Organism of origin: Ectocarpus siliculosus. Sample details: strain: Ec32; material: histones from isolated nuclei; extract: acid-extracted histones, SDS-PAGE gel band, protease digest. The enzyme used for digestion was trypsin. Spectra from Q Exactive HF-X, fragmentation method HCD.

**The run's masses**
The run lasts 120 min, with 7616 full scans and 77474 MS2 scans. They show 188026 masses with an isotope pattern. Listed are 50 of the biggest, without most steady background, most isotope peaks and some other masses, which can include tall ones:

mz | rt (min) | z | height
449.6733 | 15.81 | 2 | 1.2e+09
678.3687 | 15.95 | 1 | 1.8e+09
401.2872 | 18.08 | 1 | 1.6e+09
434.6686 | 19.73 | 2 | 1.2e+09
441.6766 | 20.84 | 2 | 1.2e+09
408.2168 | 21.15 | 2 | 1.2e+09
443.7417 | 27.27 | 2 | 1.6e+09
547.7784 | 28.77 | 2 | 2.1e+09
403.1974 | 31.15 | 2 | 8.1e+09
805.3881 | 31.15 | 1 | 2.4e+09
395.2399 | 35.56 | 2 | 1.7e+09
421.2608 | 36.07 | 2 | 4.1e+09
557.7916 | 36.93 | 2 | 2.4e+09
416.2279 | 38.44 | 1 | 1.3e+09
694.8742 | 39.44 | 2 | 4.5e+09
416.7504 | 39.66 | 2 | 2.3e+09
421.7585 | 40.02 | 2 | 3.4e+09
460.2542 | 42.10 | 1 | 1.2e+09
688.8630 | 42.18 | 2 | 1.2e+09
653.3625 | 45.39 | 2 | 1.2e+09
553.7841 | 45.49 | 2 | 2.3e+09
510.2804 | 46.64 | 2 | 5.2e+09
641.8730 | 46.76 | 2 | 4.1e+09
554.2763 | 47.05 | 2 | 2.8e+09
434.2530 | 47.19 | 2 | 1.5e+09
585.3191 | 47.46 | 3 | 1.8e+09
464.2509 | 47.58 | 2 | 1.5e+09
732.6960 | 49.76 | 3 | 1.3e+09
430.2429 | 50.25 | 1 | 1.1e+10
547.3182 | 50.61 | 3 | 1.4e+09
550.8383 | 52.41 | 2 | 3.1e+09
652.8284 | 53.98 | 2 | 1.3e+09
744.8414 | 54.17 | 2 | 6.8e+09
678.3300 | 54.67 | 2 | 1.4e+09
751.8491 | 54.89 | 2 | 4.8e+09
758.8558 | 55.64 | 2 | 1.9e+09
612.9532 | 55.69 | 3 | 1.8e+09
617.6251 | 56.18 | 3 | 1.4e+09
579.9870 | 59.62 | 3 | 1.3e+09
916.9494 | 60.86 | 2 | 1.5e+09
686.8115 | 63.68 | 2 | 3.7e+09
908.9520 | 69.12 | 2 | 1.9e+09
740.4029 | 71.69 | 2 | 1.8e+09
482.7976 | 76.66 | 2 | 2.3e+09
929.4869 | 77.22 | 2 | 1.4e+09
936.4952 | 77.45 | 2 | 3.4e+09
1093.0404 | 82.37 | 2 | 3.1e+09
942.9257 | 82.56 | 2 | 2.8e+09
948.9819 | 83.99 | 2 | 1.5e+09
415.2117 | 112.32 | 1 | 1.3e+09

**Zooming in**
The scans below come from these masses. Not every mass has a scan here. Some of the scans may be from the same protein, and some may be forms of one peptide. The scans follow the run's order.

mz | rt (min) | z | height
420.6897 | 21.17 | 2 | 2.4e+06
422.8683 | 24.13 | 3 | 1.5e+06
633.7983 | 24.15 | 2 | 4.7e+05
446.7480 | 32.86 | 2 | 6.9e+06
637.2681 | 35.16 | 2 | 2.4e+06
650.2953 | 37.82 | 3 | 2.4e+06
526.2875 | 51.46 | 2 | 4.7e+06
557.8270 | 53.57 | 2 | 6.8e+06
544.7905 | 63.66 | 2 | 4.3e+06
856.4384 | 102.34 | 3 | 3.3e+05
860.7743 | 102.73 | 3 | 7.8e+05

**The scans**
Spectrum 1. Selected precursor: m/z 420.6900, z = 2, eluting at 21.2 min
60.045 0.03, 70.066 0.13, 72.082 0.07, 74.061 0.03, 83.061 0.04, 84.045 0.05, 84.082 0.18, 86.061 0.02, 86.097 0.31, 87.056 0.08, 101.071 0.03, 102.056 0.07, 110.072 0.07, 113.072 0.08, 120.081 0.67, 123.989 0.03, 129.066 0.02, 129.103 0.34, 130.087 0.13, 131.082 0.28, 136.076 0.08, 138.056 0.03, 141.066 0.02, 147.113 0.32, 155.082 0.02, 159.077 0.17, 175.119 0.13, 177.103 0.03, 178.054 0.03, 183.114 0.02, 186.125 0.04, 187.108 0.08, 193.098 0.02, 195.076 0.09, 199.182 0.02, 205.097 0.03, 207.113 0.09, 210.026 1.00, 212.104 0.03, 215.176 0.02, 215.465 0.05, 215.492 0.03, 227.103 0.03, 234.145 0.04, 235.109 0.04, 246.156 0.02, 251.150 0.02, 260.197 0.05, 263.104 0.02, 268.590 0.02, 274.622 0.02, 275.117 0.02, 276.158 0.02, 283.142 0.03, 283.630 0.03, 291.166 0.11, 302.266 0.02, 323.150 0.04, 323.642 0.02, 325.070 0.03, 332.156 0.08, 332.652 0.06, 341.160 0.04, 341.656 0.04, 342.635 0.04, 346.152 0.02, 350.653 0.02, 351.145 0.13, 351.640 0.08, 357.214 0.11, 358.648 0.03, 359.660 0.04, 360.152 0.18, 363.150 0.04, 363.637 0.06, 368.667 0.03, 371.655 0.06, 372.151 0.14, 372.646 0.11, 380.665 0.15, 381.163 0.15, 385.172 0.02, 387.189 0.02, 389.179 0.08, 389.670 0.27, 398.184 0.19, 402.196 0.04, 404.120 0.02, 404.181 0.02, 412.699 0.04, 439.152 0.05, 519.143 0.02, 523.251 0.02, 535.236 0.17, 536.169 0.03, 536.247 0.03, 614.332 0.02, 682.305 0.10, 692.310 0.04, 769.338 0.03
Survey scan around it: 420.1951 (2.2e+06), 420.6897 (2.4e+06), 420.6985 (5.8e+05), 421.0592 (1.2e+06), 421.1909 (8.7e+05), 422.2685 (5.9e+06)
Peaks accounted for: 60.045 [imm(S)], 84.045 [imm(E-H2O)], 84.082 [imm(K-NH3)], 102.056 [imm(E)], 120.081 [imm(F)], 129.103 [y1-H2O], 130.087 [y1-NH3], 131.082 [a2], 141.066 [b2-H2O], 147.113 [y1], 159.077 [b2], 234.145 [y2], 291.166 [y3], 332.652 [y6-H2O 2+], 341.656 [y6 2+], 385.172 [y7 2+], 402.196 [y4-H2O], 535.236 [y5], 682.305 [y6], 769.338 [y7]
Possible peptides: {"ASFDEGSK": "99%"}
Source protein: NADH dehydrogenase [ubiquinone] 1 beta subcomplex subunit 9 (Esi_0148_0062, D8LFF1)

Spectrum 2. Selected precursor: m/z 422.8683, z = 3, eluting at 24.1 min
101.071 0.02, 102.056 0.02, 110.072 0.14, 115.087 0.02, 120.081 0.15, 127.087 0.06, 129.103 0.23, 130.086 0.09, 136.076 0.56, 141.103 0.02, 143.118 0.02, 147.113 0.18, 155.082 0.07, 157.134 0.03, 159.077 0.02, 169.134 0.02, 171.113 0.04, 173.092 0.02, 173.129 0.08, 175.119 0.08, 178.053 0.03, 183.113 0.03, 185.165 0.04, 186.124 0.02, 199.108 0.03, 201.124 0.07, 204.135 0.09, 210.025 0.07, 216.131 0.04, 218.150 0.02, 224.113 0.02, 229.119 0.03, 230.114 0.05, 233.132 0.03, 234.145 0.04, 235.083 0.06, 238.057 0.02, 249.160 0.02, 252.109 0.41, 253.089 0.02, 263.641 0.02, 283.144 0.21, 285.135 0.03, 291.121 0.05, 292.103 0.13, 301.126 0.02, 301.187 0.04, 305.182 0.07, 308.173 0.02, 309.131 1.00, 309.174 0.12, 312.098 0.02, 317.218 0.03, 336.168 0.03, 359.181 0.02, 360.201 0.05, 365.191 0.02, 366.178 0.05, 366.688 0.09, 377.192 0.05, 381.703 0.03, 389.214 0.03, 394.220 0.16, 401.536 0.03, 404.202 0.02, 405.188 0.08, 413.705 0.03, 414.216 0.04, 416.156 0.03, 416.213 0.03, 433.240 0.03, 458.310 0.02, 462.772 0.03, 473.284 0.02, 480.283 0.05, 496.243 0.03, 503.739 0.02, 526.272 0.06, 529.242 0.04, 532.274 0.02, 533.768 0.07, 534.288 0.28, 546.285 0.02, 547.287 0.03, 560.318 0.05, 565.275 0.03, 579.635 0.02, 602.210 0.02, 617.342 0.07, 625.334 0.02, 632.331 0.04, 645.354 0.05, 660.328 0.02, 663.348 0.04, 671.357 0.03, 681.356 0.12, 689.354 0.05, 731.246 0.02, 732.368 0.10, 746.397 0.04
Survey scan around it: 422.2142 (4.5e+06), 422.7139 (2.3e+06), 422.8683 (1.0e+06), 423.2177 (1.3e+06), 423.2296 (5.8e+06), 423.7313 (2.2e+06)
Peaks accounted for: 102.056 [imm(E)], 110.072 [imm(H)], 175.119 [y1], 233.132 [a2], 263.641 [y4 2+], 381.703 [y6 2+], 389.214 [y3], 401.536 [parent-CH4SO 3+], 503.739 [y8 2+], 526.272 [y4]
Possible peptides: {"M(+15.99)IDEHVHVDR": "90%"}
Source protein: NADH dehydrogenase [ubiquinone] 1 beta subcomplex subunit 9 (Esi_0148_0062, D8LFF1)
Likely also present: IDHYLGK (2+, m/z 423.23): 147.113 [y1], 204.135 [y2], 229.119 [b2], 317.218 [y3], 366.178 [b3], 480.283 [y4], 529.242 [b4], 617.342 [y5], 732.368 [y6]

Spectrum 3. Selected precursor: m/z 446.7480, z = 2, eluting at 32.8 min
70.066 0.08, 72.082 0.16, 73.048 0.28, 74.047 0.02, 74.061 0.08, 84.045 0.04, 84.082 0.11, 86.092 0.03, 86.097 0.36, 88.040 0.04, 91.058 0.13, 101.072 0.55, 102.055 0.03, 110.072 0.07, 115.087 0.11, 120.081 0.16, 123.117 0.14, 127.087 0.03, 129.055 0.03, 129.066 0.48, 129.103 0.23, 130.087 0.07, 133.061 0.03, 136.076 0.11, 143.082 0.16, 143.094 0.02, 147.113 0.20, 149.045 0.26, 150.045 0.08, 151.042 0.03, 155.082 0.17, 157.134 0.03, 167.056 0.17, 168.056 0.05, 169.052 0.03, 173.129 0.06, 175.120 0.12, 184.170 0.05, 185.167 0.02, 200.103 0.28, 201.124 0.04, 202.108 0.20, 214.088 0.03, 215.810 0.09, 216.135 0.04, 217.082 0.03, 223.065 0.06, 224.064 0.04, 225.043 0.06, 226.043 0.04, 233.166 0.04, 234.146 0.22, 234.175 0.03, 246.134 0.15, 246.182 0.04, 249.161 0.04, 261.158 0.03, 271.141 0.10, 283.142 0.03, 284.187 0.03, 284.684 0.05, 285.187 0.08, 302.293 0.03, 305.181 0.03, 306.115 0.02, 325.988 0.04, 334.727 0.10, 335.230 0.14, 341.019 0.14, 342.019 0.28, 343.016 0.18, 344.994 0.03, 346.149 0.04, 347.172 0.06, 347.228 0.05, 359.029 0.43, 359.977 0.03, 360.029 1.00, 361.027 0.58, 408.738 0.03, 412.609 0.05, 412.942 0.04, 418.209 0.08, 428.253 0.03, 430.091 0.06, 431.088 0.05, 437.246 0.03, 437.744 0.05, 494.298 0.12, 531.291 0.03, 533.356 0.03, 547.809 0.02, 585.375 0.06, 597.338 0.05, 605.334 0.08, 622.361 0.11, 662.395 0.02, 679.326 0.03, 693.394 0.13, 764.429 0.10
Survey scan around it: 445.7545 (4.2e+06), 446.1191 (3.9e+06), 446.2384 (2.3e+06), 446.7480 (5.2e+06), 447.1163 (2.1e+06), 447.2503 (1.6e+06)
Peaks accounted for: 84.045 [imm(Q-NH3)], 84.082 [imm(K-NH3)], 86.097 [imm(L/I)], 101.072 [a2], 120.081 [imm(F)], 129.066 [b2], 129.103 [y1-H2O], 130.087 [y1-NH3], 147.113 [y1], 200.103 [b3], 216.135 [y2-H2O], 234.146 [y2], 271.141 [b4], 347.172 [AQF internal], 347.228 [y3], 418.209 [AAQF internal], 437.744 [parent-H2O 2+], 494.298 [y4], 605.334 [y5-NH3], 622.361 [y5], 693.394 [y6], 764.429 [y7]
Possible peptides: {"GAAAQFISK": "99%"}
Source protein: NADH dehydrogenase [ubiquinone] 1 beta subcomplex subunit 9 (Esi_0148_0062, D8LFF1)

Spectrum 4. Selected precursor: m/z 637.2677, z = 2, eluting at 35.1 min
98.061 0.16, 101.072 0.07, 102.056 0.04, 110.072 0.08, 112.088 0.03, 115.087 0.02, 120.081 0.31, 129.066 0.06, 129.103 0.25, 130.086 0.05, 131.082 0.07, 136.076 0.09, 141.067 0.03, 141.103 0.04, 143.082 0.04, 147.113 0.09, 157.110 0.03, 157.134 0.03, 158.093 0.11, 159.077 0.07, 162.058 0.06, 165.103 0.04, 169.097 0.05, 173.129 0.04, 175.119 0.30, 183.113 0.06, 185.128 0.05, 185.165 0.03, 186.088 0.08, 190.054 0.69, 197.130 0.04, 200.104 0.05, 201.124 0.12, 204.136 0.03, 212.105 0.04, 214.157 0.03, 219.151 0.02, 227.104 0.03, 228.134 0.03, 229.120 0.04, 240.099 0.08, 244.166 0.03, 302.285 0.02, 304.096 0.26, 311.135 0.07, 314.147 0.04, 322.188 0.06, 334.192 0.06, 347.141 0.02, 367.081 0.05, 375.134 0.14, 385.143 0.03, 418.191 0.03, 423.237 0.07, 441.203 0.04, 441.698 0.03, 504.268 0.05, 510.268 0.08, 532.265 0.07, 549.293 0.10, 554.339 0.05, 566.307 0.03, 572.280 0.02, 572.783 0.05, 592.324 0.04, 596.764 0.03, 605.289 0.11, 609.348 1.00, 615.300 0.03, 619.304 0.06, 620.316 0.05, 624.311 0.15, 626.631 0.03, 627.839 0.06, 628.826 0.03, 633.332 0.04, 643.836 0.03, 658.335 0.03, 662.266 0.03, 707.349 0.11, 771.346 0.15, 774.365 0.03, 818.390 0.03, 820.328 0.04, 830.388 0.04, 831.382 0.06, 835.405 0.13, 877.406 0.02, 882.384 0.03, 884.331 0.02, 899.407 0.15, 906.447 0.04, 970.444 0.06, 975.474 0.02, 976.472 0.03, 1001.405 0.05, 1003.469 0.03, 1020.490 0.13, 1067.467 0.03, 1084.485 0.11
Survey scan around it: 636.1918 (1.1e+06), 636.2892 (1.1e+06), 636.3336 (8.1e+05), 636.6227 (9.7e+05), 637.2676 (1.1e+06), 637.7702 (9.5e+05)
Peaks accounted for: 101.072 [imm(Q)], 112.088 [imm(R-NH3)], 120.081 [imm(F)], 157.110 [y1-H2O], 158.093 [y1-NH3], 162.058 [a1], 175.119 [y1], 190.054 [b1], 240.099 [b2-CH4SO], 304.096 [b2], 311.135 [b3-CH4SO], 314.147 [NAQ internal], 322.188 [y2], 347.141 [a3], 375.134 [b3], 423.237 [y3], 441.203 [y7-H2O 2+], 510.268 [y4], 624.311 [y5], 707.349 [y6-CH4SO], 771.346 [y6], 835.405 [y7-CH4SO], 882.384 [y7-NH3], 899.407 [y7], 906.447 [y8-CH4SO], 970.444 [y8], 1020.490 [y9-CH4SO], 1067.467 [y9-NH3], 1084.485 [y9]
Possible peptides: {"(+42.01)-M(+15.99)NAQM(+15.99)NSTFR": "99%"}
Source protein: NADH dehydrogenase [ubiquinone] 1 beta subcomplex subunit 9 (Esi_0148_0062, D8LFF1)

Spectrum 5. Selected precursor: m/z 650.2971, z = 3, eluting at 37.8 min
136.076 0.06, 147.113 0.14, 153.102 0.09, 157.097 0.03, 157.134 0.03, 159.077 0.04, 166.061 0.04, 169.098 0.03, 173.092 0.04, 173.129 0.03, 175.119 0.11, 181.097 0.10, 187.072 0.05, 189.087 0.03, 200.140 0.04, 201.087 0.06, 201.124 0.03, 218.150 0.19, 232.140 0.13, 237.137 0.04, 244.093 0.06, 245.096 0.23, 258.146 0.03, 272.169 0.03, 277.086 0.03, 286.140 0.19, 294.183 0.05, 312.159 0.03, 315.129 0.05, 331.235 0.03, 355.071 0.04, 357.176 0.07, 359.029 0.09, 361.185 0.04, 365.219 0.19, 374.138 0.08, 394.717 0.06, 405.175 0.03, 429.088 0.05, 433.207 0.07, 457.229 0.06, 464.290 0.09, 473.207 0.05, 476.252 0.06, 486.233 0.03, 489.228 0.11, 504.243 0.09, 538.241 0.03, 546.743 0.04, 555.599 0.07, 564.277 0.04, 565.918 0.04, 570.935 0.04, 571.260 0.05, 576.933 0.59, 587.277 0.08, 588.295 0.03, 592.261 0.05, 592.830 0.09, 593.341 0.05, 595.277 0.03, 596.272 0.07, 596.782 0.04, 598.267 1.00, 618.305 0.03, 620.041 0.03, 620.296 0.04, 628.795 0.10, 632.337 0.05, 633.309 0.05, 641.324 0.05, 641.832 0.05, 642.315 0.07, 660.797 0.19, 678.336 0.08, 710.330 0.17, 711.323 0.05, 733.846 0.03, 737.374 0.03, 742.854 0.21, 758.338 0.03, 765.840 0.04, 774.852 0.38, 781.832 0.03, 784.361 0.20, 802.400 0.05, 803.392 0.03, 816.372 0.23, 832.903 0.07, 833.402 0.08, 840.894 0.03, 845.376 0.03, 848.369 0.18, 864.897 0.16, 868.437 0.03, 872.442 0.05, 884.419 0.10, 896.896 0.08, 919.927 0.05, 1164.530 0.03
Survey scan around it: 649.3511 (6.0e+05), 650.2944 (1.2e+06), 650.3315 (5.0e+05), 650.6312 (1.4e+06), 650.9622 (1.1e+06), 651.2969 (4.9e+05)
Peaks accounted for: 157.097 [b2], 175.119 [y1], 181.097 [y3 2+], 232.140 [y2], 361.185 [y3], 374.138 [PM(+15.99)E internal], 457.229 [y8-CH4SO 2+], 473.207 [VPM(+15.99)E internal], 489.228 [y8 2+], 546.743 [y9 2+], 564.277 [y10-CH4SO 2+], 565.918 [y14 3+], 587.277 [y5], 596.272 [y10 2+], 598.267 [y15 3+], 628.795 [y11-CH4SO 2+], 660.797 [y11 2+], 678.336 [y12-CH4SO 2+], 710.330 [y12 2+], 742.854 [y13-CH4SO 2+], 758.338 [b7], 765.840 [y13-H2O 2+], 774.852 [y13 2+], 816.372 [y14-CH4SO 2+], 848.369 [y14 2+], 864.897 [y15-CH4SO 2+], 896.896 [y15 2+]
Possible peptides: {"GVPM(+15.99)EVEVDM(+15.99)SRPEEGR": "99%"}
Source protein: NADH dehydrogenase [ubiquinone] 1 beta subcomplex subunit 9 (Esi_0148_0062, D8LFF1)

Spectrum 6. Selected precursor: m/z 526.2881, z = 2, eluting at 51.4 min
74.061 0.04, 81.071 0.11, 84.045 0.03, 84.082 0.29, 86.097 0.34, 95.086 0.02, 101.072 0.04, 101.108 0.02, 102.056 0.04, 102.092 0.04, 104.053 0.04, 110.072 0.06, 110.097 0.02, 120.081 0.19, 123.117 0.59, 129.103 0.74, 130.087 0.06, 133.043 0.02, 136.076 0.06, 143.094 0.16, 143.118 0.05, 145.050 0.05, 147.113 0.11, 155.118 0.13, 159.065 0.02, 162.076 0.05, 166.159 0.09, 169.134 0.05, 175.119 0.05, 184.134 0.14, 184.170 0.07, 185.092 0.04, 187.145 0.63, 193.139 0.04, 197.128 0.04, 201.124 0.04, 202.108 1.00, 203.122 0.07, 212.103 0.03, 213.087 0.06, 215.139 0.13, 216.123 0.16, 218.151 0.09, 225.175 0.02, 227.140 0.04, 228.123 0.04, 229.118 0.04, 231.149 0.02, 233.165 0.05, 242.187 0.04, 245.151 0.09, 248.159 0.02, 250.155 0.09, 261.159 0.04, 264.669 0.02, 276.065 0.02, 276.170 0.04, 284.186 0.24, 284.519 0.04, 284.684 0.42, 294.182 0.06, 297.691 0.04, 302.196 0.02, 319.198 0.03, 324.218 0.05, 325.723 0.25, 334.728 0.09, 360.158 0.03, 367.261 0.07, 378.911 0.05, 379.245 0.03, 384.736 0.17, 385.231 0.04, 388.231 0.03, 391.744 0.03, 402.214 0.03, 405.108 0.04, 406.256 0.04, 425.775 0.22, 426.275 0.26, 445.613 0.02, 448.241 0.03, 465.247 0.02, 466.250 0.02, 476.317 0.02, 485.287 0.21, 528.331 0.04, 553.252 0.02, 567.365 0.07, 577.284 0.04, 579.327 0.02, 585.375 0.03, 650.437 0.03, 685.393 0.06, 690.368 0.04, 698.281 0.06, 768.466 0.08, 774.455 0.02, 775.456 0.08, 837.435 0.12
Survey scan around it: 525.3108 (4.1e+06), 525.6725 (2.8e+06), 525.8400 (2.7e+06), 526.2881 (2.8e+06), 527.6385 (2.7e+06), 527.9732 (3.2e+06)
Peaks accounted for: 74.061 [a1], 84.045 [imm(E-H2O)], 84.082 [imm(K-NH3)], 86.097 [imm(L/I)], 101.108 [imm(K)], 102.056 [imm(E)], 120.081 [imm(F)], 129.103 [y1-H2O], 130.087 [y1-NH3], 147.113 [y1], 187.145 [a2], 197.128 [b2-H2O], 215.139 [b2], 248.159 [y2], 319.198 [y3], 448.241 [y4], 577.284 [y5], 690.368 [y6], 837.435 [y7]
Possible peptides: {"TIFLEEATK": "99%"}
Source protein: NADH dehydrogenase [ubiquinone] 1 beta subcomplex subunit 9 (Esi_0148_0062, D8LFF1)

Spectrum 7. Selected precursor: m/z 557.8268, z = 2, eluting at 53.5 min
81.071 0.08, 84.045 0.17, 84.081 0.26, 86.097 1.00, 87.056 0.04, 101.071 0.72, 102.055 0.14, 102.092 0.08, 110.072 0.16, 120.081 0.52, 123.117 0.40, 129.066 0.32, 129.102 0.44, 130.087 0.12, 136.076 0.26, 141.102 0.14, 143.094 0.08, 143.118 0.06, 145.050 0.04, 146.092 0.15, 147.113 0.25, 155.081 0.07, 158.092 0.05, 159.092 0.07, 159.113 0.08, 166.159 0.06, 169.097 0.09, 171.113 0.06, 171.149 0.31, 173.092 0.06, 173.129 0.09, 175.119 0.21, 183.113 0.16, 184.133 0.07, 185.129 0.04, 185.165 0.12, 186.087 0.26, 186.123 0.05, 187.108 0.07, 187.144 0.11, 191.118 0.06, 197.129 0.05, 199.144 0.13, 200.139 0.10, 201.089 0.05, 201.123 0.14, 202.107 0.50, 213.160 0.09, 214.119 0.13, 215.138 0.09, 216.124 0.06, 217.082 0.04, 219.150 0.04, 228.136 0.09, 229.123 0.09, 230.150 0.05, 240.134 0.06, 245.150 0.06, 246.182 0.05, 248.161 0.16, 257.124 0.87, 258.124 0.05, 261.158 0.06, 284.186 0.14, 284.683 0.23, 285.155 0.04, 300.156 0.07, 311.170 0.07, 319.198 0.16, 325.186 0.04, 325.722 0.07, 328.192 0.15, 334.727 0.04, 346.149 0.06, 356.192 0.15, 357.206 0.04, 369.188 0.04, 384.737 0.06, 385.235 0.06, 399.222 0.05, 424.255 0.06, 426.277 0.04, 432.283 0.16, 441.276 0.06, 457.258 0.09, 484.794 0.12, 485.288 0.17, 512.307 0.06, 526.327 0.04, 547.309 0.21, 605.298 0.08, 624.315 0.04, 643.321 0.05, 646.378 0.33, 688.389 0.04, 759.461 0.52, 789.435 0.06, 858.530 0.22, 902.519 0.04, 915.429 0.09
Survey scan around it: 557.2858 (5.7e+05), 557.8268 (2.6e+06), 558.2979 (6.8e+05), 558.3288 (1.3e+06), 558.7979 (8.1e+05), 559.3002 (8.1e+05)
Peaks accounted for: 84.045 [imm(Q-NH3)], 84.081 [imm(K-NH3)], 86.097 [imm(L/I)], 101.071 [a2], 129.066 [b2], 129.102 [y1-H2O], 130.087 [y1-NH3], 147.113 [y1], 230.150 [y2-H2O], 248.161 [y2], 257.124 [b3], 285.155 [GQV internal], 300.156 [DLA internal], 319.198 [y3], 356.192 [b4], 399.222 [VDLA internal], 432.283 [y4], 484.794 [y9-H2O 2+], 485.288 [y9-NH3 2+], 547.309 [y5], 646.378 [y6], 759.461 [y7], 858.530 [y8]
Possible peptides: {"AGQVLVDLATK": "99%"}
Source protein: NADH dehydrogenase [ubiquinone] 1 beta subcomplex subunit 9 (Esi_0148_0062, D8LFF1)

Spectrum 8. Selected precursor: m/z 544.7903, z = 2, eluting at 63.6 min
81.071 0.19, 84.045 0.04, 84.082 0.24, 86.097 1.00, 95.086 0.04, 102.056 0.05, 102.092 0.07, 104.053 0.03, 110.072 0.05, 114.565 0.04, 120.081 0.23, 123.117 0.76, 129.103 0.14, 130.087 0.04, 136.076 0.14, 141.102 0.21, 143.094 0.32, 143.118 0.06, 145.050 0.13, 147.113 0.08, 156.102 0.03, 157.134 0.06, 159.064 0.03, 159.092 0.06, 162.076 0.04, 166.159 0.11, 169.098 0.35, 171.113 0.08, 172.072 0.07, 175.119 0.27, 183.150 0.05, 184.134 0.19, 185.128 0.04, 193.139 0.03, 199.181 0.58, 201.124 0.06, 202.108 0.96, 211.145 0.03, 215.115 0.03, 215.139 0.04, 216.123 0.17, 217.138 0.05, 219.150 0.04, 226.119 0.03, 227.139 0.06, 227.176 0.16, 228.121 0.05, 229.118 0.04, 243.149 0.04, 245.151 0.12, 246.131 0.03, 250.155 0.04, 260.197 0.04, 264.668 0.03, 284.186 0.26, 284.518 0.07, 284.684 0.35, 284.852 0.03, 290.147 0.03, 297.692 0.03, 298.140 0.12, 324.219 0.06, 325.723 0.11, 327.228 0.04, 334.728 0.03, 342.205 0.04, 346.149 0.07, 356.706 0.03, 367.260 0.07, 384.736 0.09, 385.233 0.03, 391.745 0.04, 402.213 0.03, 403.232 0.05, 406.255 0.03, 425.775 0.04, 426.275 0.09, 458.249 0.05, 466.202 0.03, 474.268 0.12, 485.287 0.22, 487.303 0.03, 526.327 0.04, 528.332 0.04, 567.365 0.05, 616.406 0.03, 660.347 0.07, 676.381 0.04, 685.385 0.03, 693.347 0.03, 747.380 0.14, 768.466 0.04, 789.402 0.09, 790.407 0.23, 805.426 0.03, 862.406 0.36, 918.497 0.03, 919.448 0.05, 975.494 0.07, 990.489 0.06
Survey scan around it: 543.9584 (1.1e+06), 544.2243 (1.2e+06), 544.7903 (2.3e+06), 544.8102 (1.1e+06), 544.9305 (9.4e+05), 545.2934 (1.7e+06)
Peaks accounted for: 86.097 [imm(L/I)], 159.092 [imm(W)], 175.119 [y1], 199.181 [a2], 227.176 [b2], 290.147 [y2], 342.205 [b3], 403.232 [y3], 474.268 [y4], 660.347 [y5], 747.380 [y6], 862.406 [y7], 975.494 [y8]
Possible peptides: {"LLDSWAIDR": "99%"}
Source protein: NADH dehydrogenase [ubiquinone] 1 beta subcomplex subunit 9 (Esi_0148_0062, D8LFF1)

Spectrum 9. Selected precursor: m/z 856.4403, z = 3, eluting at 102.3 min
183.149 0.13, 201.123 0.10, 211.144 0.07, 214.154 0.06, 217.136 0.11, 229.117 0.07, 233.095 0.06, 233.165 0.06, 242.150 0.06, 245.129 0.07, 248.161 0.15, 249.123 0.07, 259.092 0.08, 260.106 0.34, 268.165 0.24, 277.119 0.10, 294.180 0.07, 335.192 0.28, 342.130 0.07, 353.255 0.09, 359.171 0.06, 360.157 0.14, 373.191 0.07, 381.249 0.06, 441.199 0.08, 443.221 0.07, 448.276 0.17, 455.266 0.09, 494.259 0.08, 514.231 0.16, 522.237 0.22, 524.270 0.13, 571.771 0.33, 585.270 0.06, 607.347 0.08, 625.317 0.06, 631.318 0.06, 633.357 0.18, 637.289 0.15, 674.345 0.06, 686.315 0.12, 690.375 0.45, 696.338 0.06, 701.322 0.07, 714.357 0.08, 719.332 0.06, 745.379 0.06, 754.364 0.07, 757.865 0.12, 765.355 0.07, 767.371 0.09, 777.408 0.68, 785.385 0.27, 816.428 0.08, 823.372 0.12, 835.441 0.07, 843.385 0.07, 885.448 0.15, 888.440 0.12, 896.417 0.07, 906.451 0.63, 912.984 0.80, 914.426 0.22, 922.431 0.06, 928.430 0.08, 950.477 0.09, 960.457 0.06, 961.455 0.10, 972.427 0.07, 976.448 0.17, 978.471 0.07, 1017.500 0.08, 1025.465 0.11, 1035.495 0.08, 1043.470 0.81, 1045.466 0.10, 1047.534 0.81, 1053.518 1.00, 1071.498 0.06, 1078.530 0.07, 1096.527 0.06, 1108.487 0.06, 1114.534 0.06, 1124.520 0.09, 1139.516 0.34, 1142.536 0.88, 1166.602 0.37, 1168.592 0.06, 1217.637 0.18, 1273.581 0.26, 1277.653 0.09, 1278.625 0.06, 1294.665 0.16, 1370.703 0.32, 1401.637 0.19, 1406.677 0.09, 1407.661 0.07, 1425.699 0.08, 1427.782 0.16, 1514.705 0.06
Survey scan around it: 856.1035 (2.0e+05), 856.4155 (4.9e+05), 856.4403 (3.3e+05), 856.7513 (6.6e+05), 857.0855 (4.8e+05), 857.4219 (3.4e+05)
Peaks accounted for: 294.180 [y2], 494.259 [y4], 524.270 [y9 2+], 607.347 [y5], 745.379 [b7], 816.428 [b8], 835.441 [y7], 950.477 [y8], 976.448 [b9], 1047.534 [y9], 1139.516 [b10], 1217.637 [y11], 1406.677 [b13], 1427.782 [y13]
Possible peptides: {"NPPPPLEAC(+57.02)YPLGIPDEVLAEFK with an M+1 precursor": "90%"}
Source protein: NADH dehydrogenase [ubiquinone] 1 beta subcomplex subunit 9 (Esi_0148_0062, D8LFF1)

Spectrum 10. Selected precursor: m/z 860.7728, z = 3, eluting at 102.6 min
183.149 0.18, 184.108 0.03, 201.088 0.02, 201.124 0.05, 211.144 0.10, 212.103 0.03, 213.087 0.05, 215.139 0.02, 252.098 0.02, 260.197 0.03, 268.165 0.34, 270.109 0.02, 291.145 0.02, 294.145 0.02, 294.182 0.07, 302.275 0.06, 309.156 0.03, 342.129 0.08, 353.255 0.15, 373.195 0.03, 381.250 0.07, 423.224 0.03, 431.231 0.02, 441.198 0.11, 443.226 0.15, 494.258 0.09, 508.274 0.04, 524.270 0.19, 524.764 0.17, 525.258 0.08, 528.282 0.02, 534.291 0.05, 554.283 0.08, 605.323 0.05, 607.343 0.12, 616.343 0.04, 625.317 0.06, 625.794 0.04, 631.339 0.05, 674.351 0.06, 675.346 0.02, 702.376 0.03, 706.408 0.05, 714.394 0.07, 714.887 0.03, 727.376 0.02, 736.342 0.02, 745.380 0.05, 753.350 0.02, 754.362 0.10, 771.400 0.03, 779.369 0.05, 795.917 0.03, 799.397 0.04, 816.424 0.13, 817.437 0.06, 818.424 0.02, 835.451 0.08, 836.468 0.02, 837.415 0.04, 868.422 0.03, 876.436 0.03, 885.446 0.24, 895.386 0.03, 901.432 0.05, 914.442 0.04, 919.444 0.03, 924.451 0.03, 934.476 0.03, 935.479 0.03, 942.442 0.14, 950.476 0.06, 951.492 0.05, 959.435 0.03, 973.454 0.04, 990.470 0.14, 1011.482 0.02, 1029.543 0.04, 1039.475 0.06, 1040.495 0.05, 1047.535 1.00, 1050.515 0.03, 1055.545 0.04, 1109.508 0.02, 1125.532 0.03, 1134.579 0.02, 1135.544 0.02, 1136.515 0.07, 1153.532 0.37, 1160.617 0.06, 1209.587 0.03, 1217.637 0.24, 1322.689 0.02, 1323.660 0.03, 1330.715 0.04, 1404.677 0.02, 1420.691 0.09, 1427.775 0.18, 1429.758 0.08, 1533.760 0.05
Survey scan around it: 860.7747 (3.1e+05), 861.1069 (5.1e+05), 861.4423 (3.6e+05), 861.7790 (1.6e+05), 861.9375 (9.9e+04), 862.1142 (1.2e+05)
Peaks accounted for: 183.149 [PL-CO internal], 184.108 [a2], 201.088 [EA internal], 211.144 [PL internal], 212.103 [b2], 213.087 [PD internal], 268.165 [PLG internal], 291.145 [b3-H2O], 294.182 [y2], 309.156 [b3], 342.129 [PDE internal], 381.250 [PLGI internal], 423.224 [y3], 431.231 [YPLG internal], 441.198 [PDEV internal], 494.258 [y4], 508.274 [PPLEA internal], 524.270 [y9 2+], 534.291 [PPPLE internal], 554.283 [PDEVL internal], 607.343 [y5], 616.343 [b6], 625.317 [PDEVLA internal], 631.339 [PPPPLE internal], 706.408 [y6], 714.394 [y13 2+], 727.376 [b7-H2O], 745.380 [b7], 795.917 [y14 2+], 799.397 [b8-NH3], 816.424 [b8], 817.437 [y7-H2O], 818.424 [y7-NH3], 835.451 [y7], 950.476 [y8], 973.454 [b9-NH3], 990.470 [b9], 1047.535 [y9], 1125.532 [a10], 1136.515 [b10-NH3], 1153.532 [b10], 1160.617 [y10], 1217.637 [y11], 1330.715 [y12], 1420.691 [b13], 1427.775 [y13], 1533.760 [b14]
Possible peptides: {"NPPPPLEAC(+71.04)YPLGIPDEVLAEFK": "90%"}
Source protein: NADH dehydrogenase [ubiquinone] 1 beta subcomplex subunit 9 (Esi_0148_0062, D8LFF1)

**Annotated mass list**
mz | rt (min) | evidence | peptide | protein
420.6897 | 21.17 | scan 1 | ASFDEGSK | NADH dehydrogenase [ubiquinone] 1 beta subcomplex subunit 9 (D8LFF1)
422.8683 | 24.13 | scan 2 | M(+15.99)IDEHVHVDR | NADH dehydrogenase [ubiquinone] 1 beta subcomplex subunit 9 (D8LFF1)
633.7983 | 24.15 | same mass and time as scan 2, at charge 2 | M(+15.99)IDEHVHVDR | NADH dehydrogenase [ubiquinone] 1 beta subcomplex subunit 9 (D8LFF1)
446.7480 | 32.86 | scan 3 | GAAAQFISK | NADH dehydrogenase [ubiquinone] 1 beta subcomplex subunit 9 (D8LFF1)
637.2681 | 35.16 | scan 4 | (+42.01)-M(+15.99)NAQM(+15.99)NSTFR | NADH dehydrogenase [ubiquinone] 1 beta subcomplex subunit 9 (D8LFF1)
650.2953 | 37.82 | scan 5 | GVPM(+15.99)EVEVDM(+15.99)SRPEEGR | NADH dehydrogenase [ubiquinone] 1 beta subcomplex subunit 9 (D8LFF1)
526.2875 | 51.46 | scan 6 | TIFLEEATK | NADH dehydrogenase [ubiquinone] 1 beta subcomplex subunit 9 (D8LFF1)
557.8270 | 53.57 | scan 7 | AGQVLVDLATK | NADH dehydrogenase [ubiquinone] 1 beta subcomplex subunit 9 (D8LFF1)
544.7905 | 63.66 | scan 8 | LLDSWAIDR | NADH dehydrogenase [ubiquinone] 1 beta subcomplex subunit 9 (D8LFF1)
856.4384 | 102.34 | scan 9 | NPPPPLEAC(+57.02)YPLGIPDEVLAEFK with an M+1 precursor | NADH dehydrogenase [ubiquinone] 1 beta subcomplex subunit 9 (D8LFF1)
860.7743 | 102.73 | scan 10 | NPPPPLEAC(+71.04)YPLGIPDEVLAEFK | NADH dehydrogenase [ubiquinone] 1 beta subcomplex subunit 9 (D8LFF1)

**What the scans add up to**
- Scans 1, 2, 3, 4, 5, 6, 7, 8, 9 and 10: 9 peptides of NADH dehydrogenase [ubiquinone] 1 beta subcomplex subunit 9 (Esi_0148_0062, D8LFF1). These scans cover residues 1-19, 39-56, 59-66, 84-93, 108-147 and 151-161 of its 164 residues.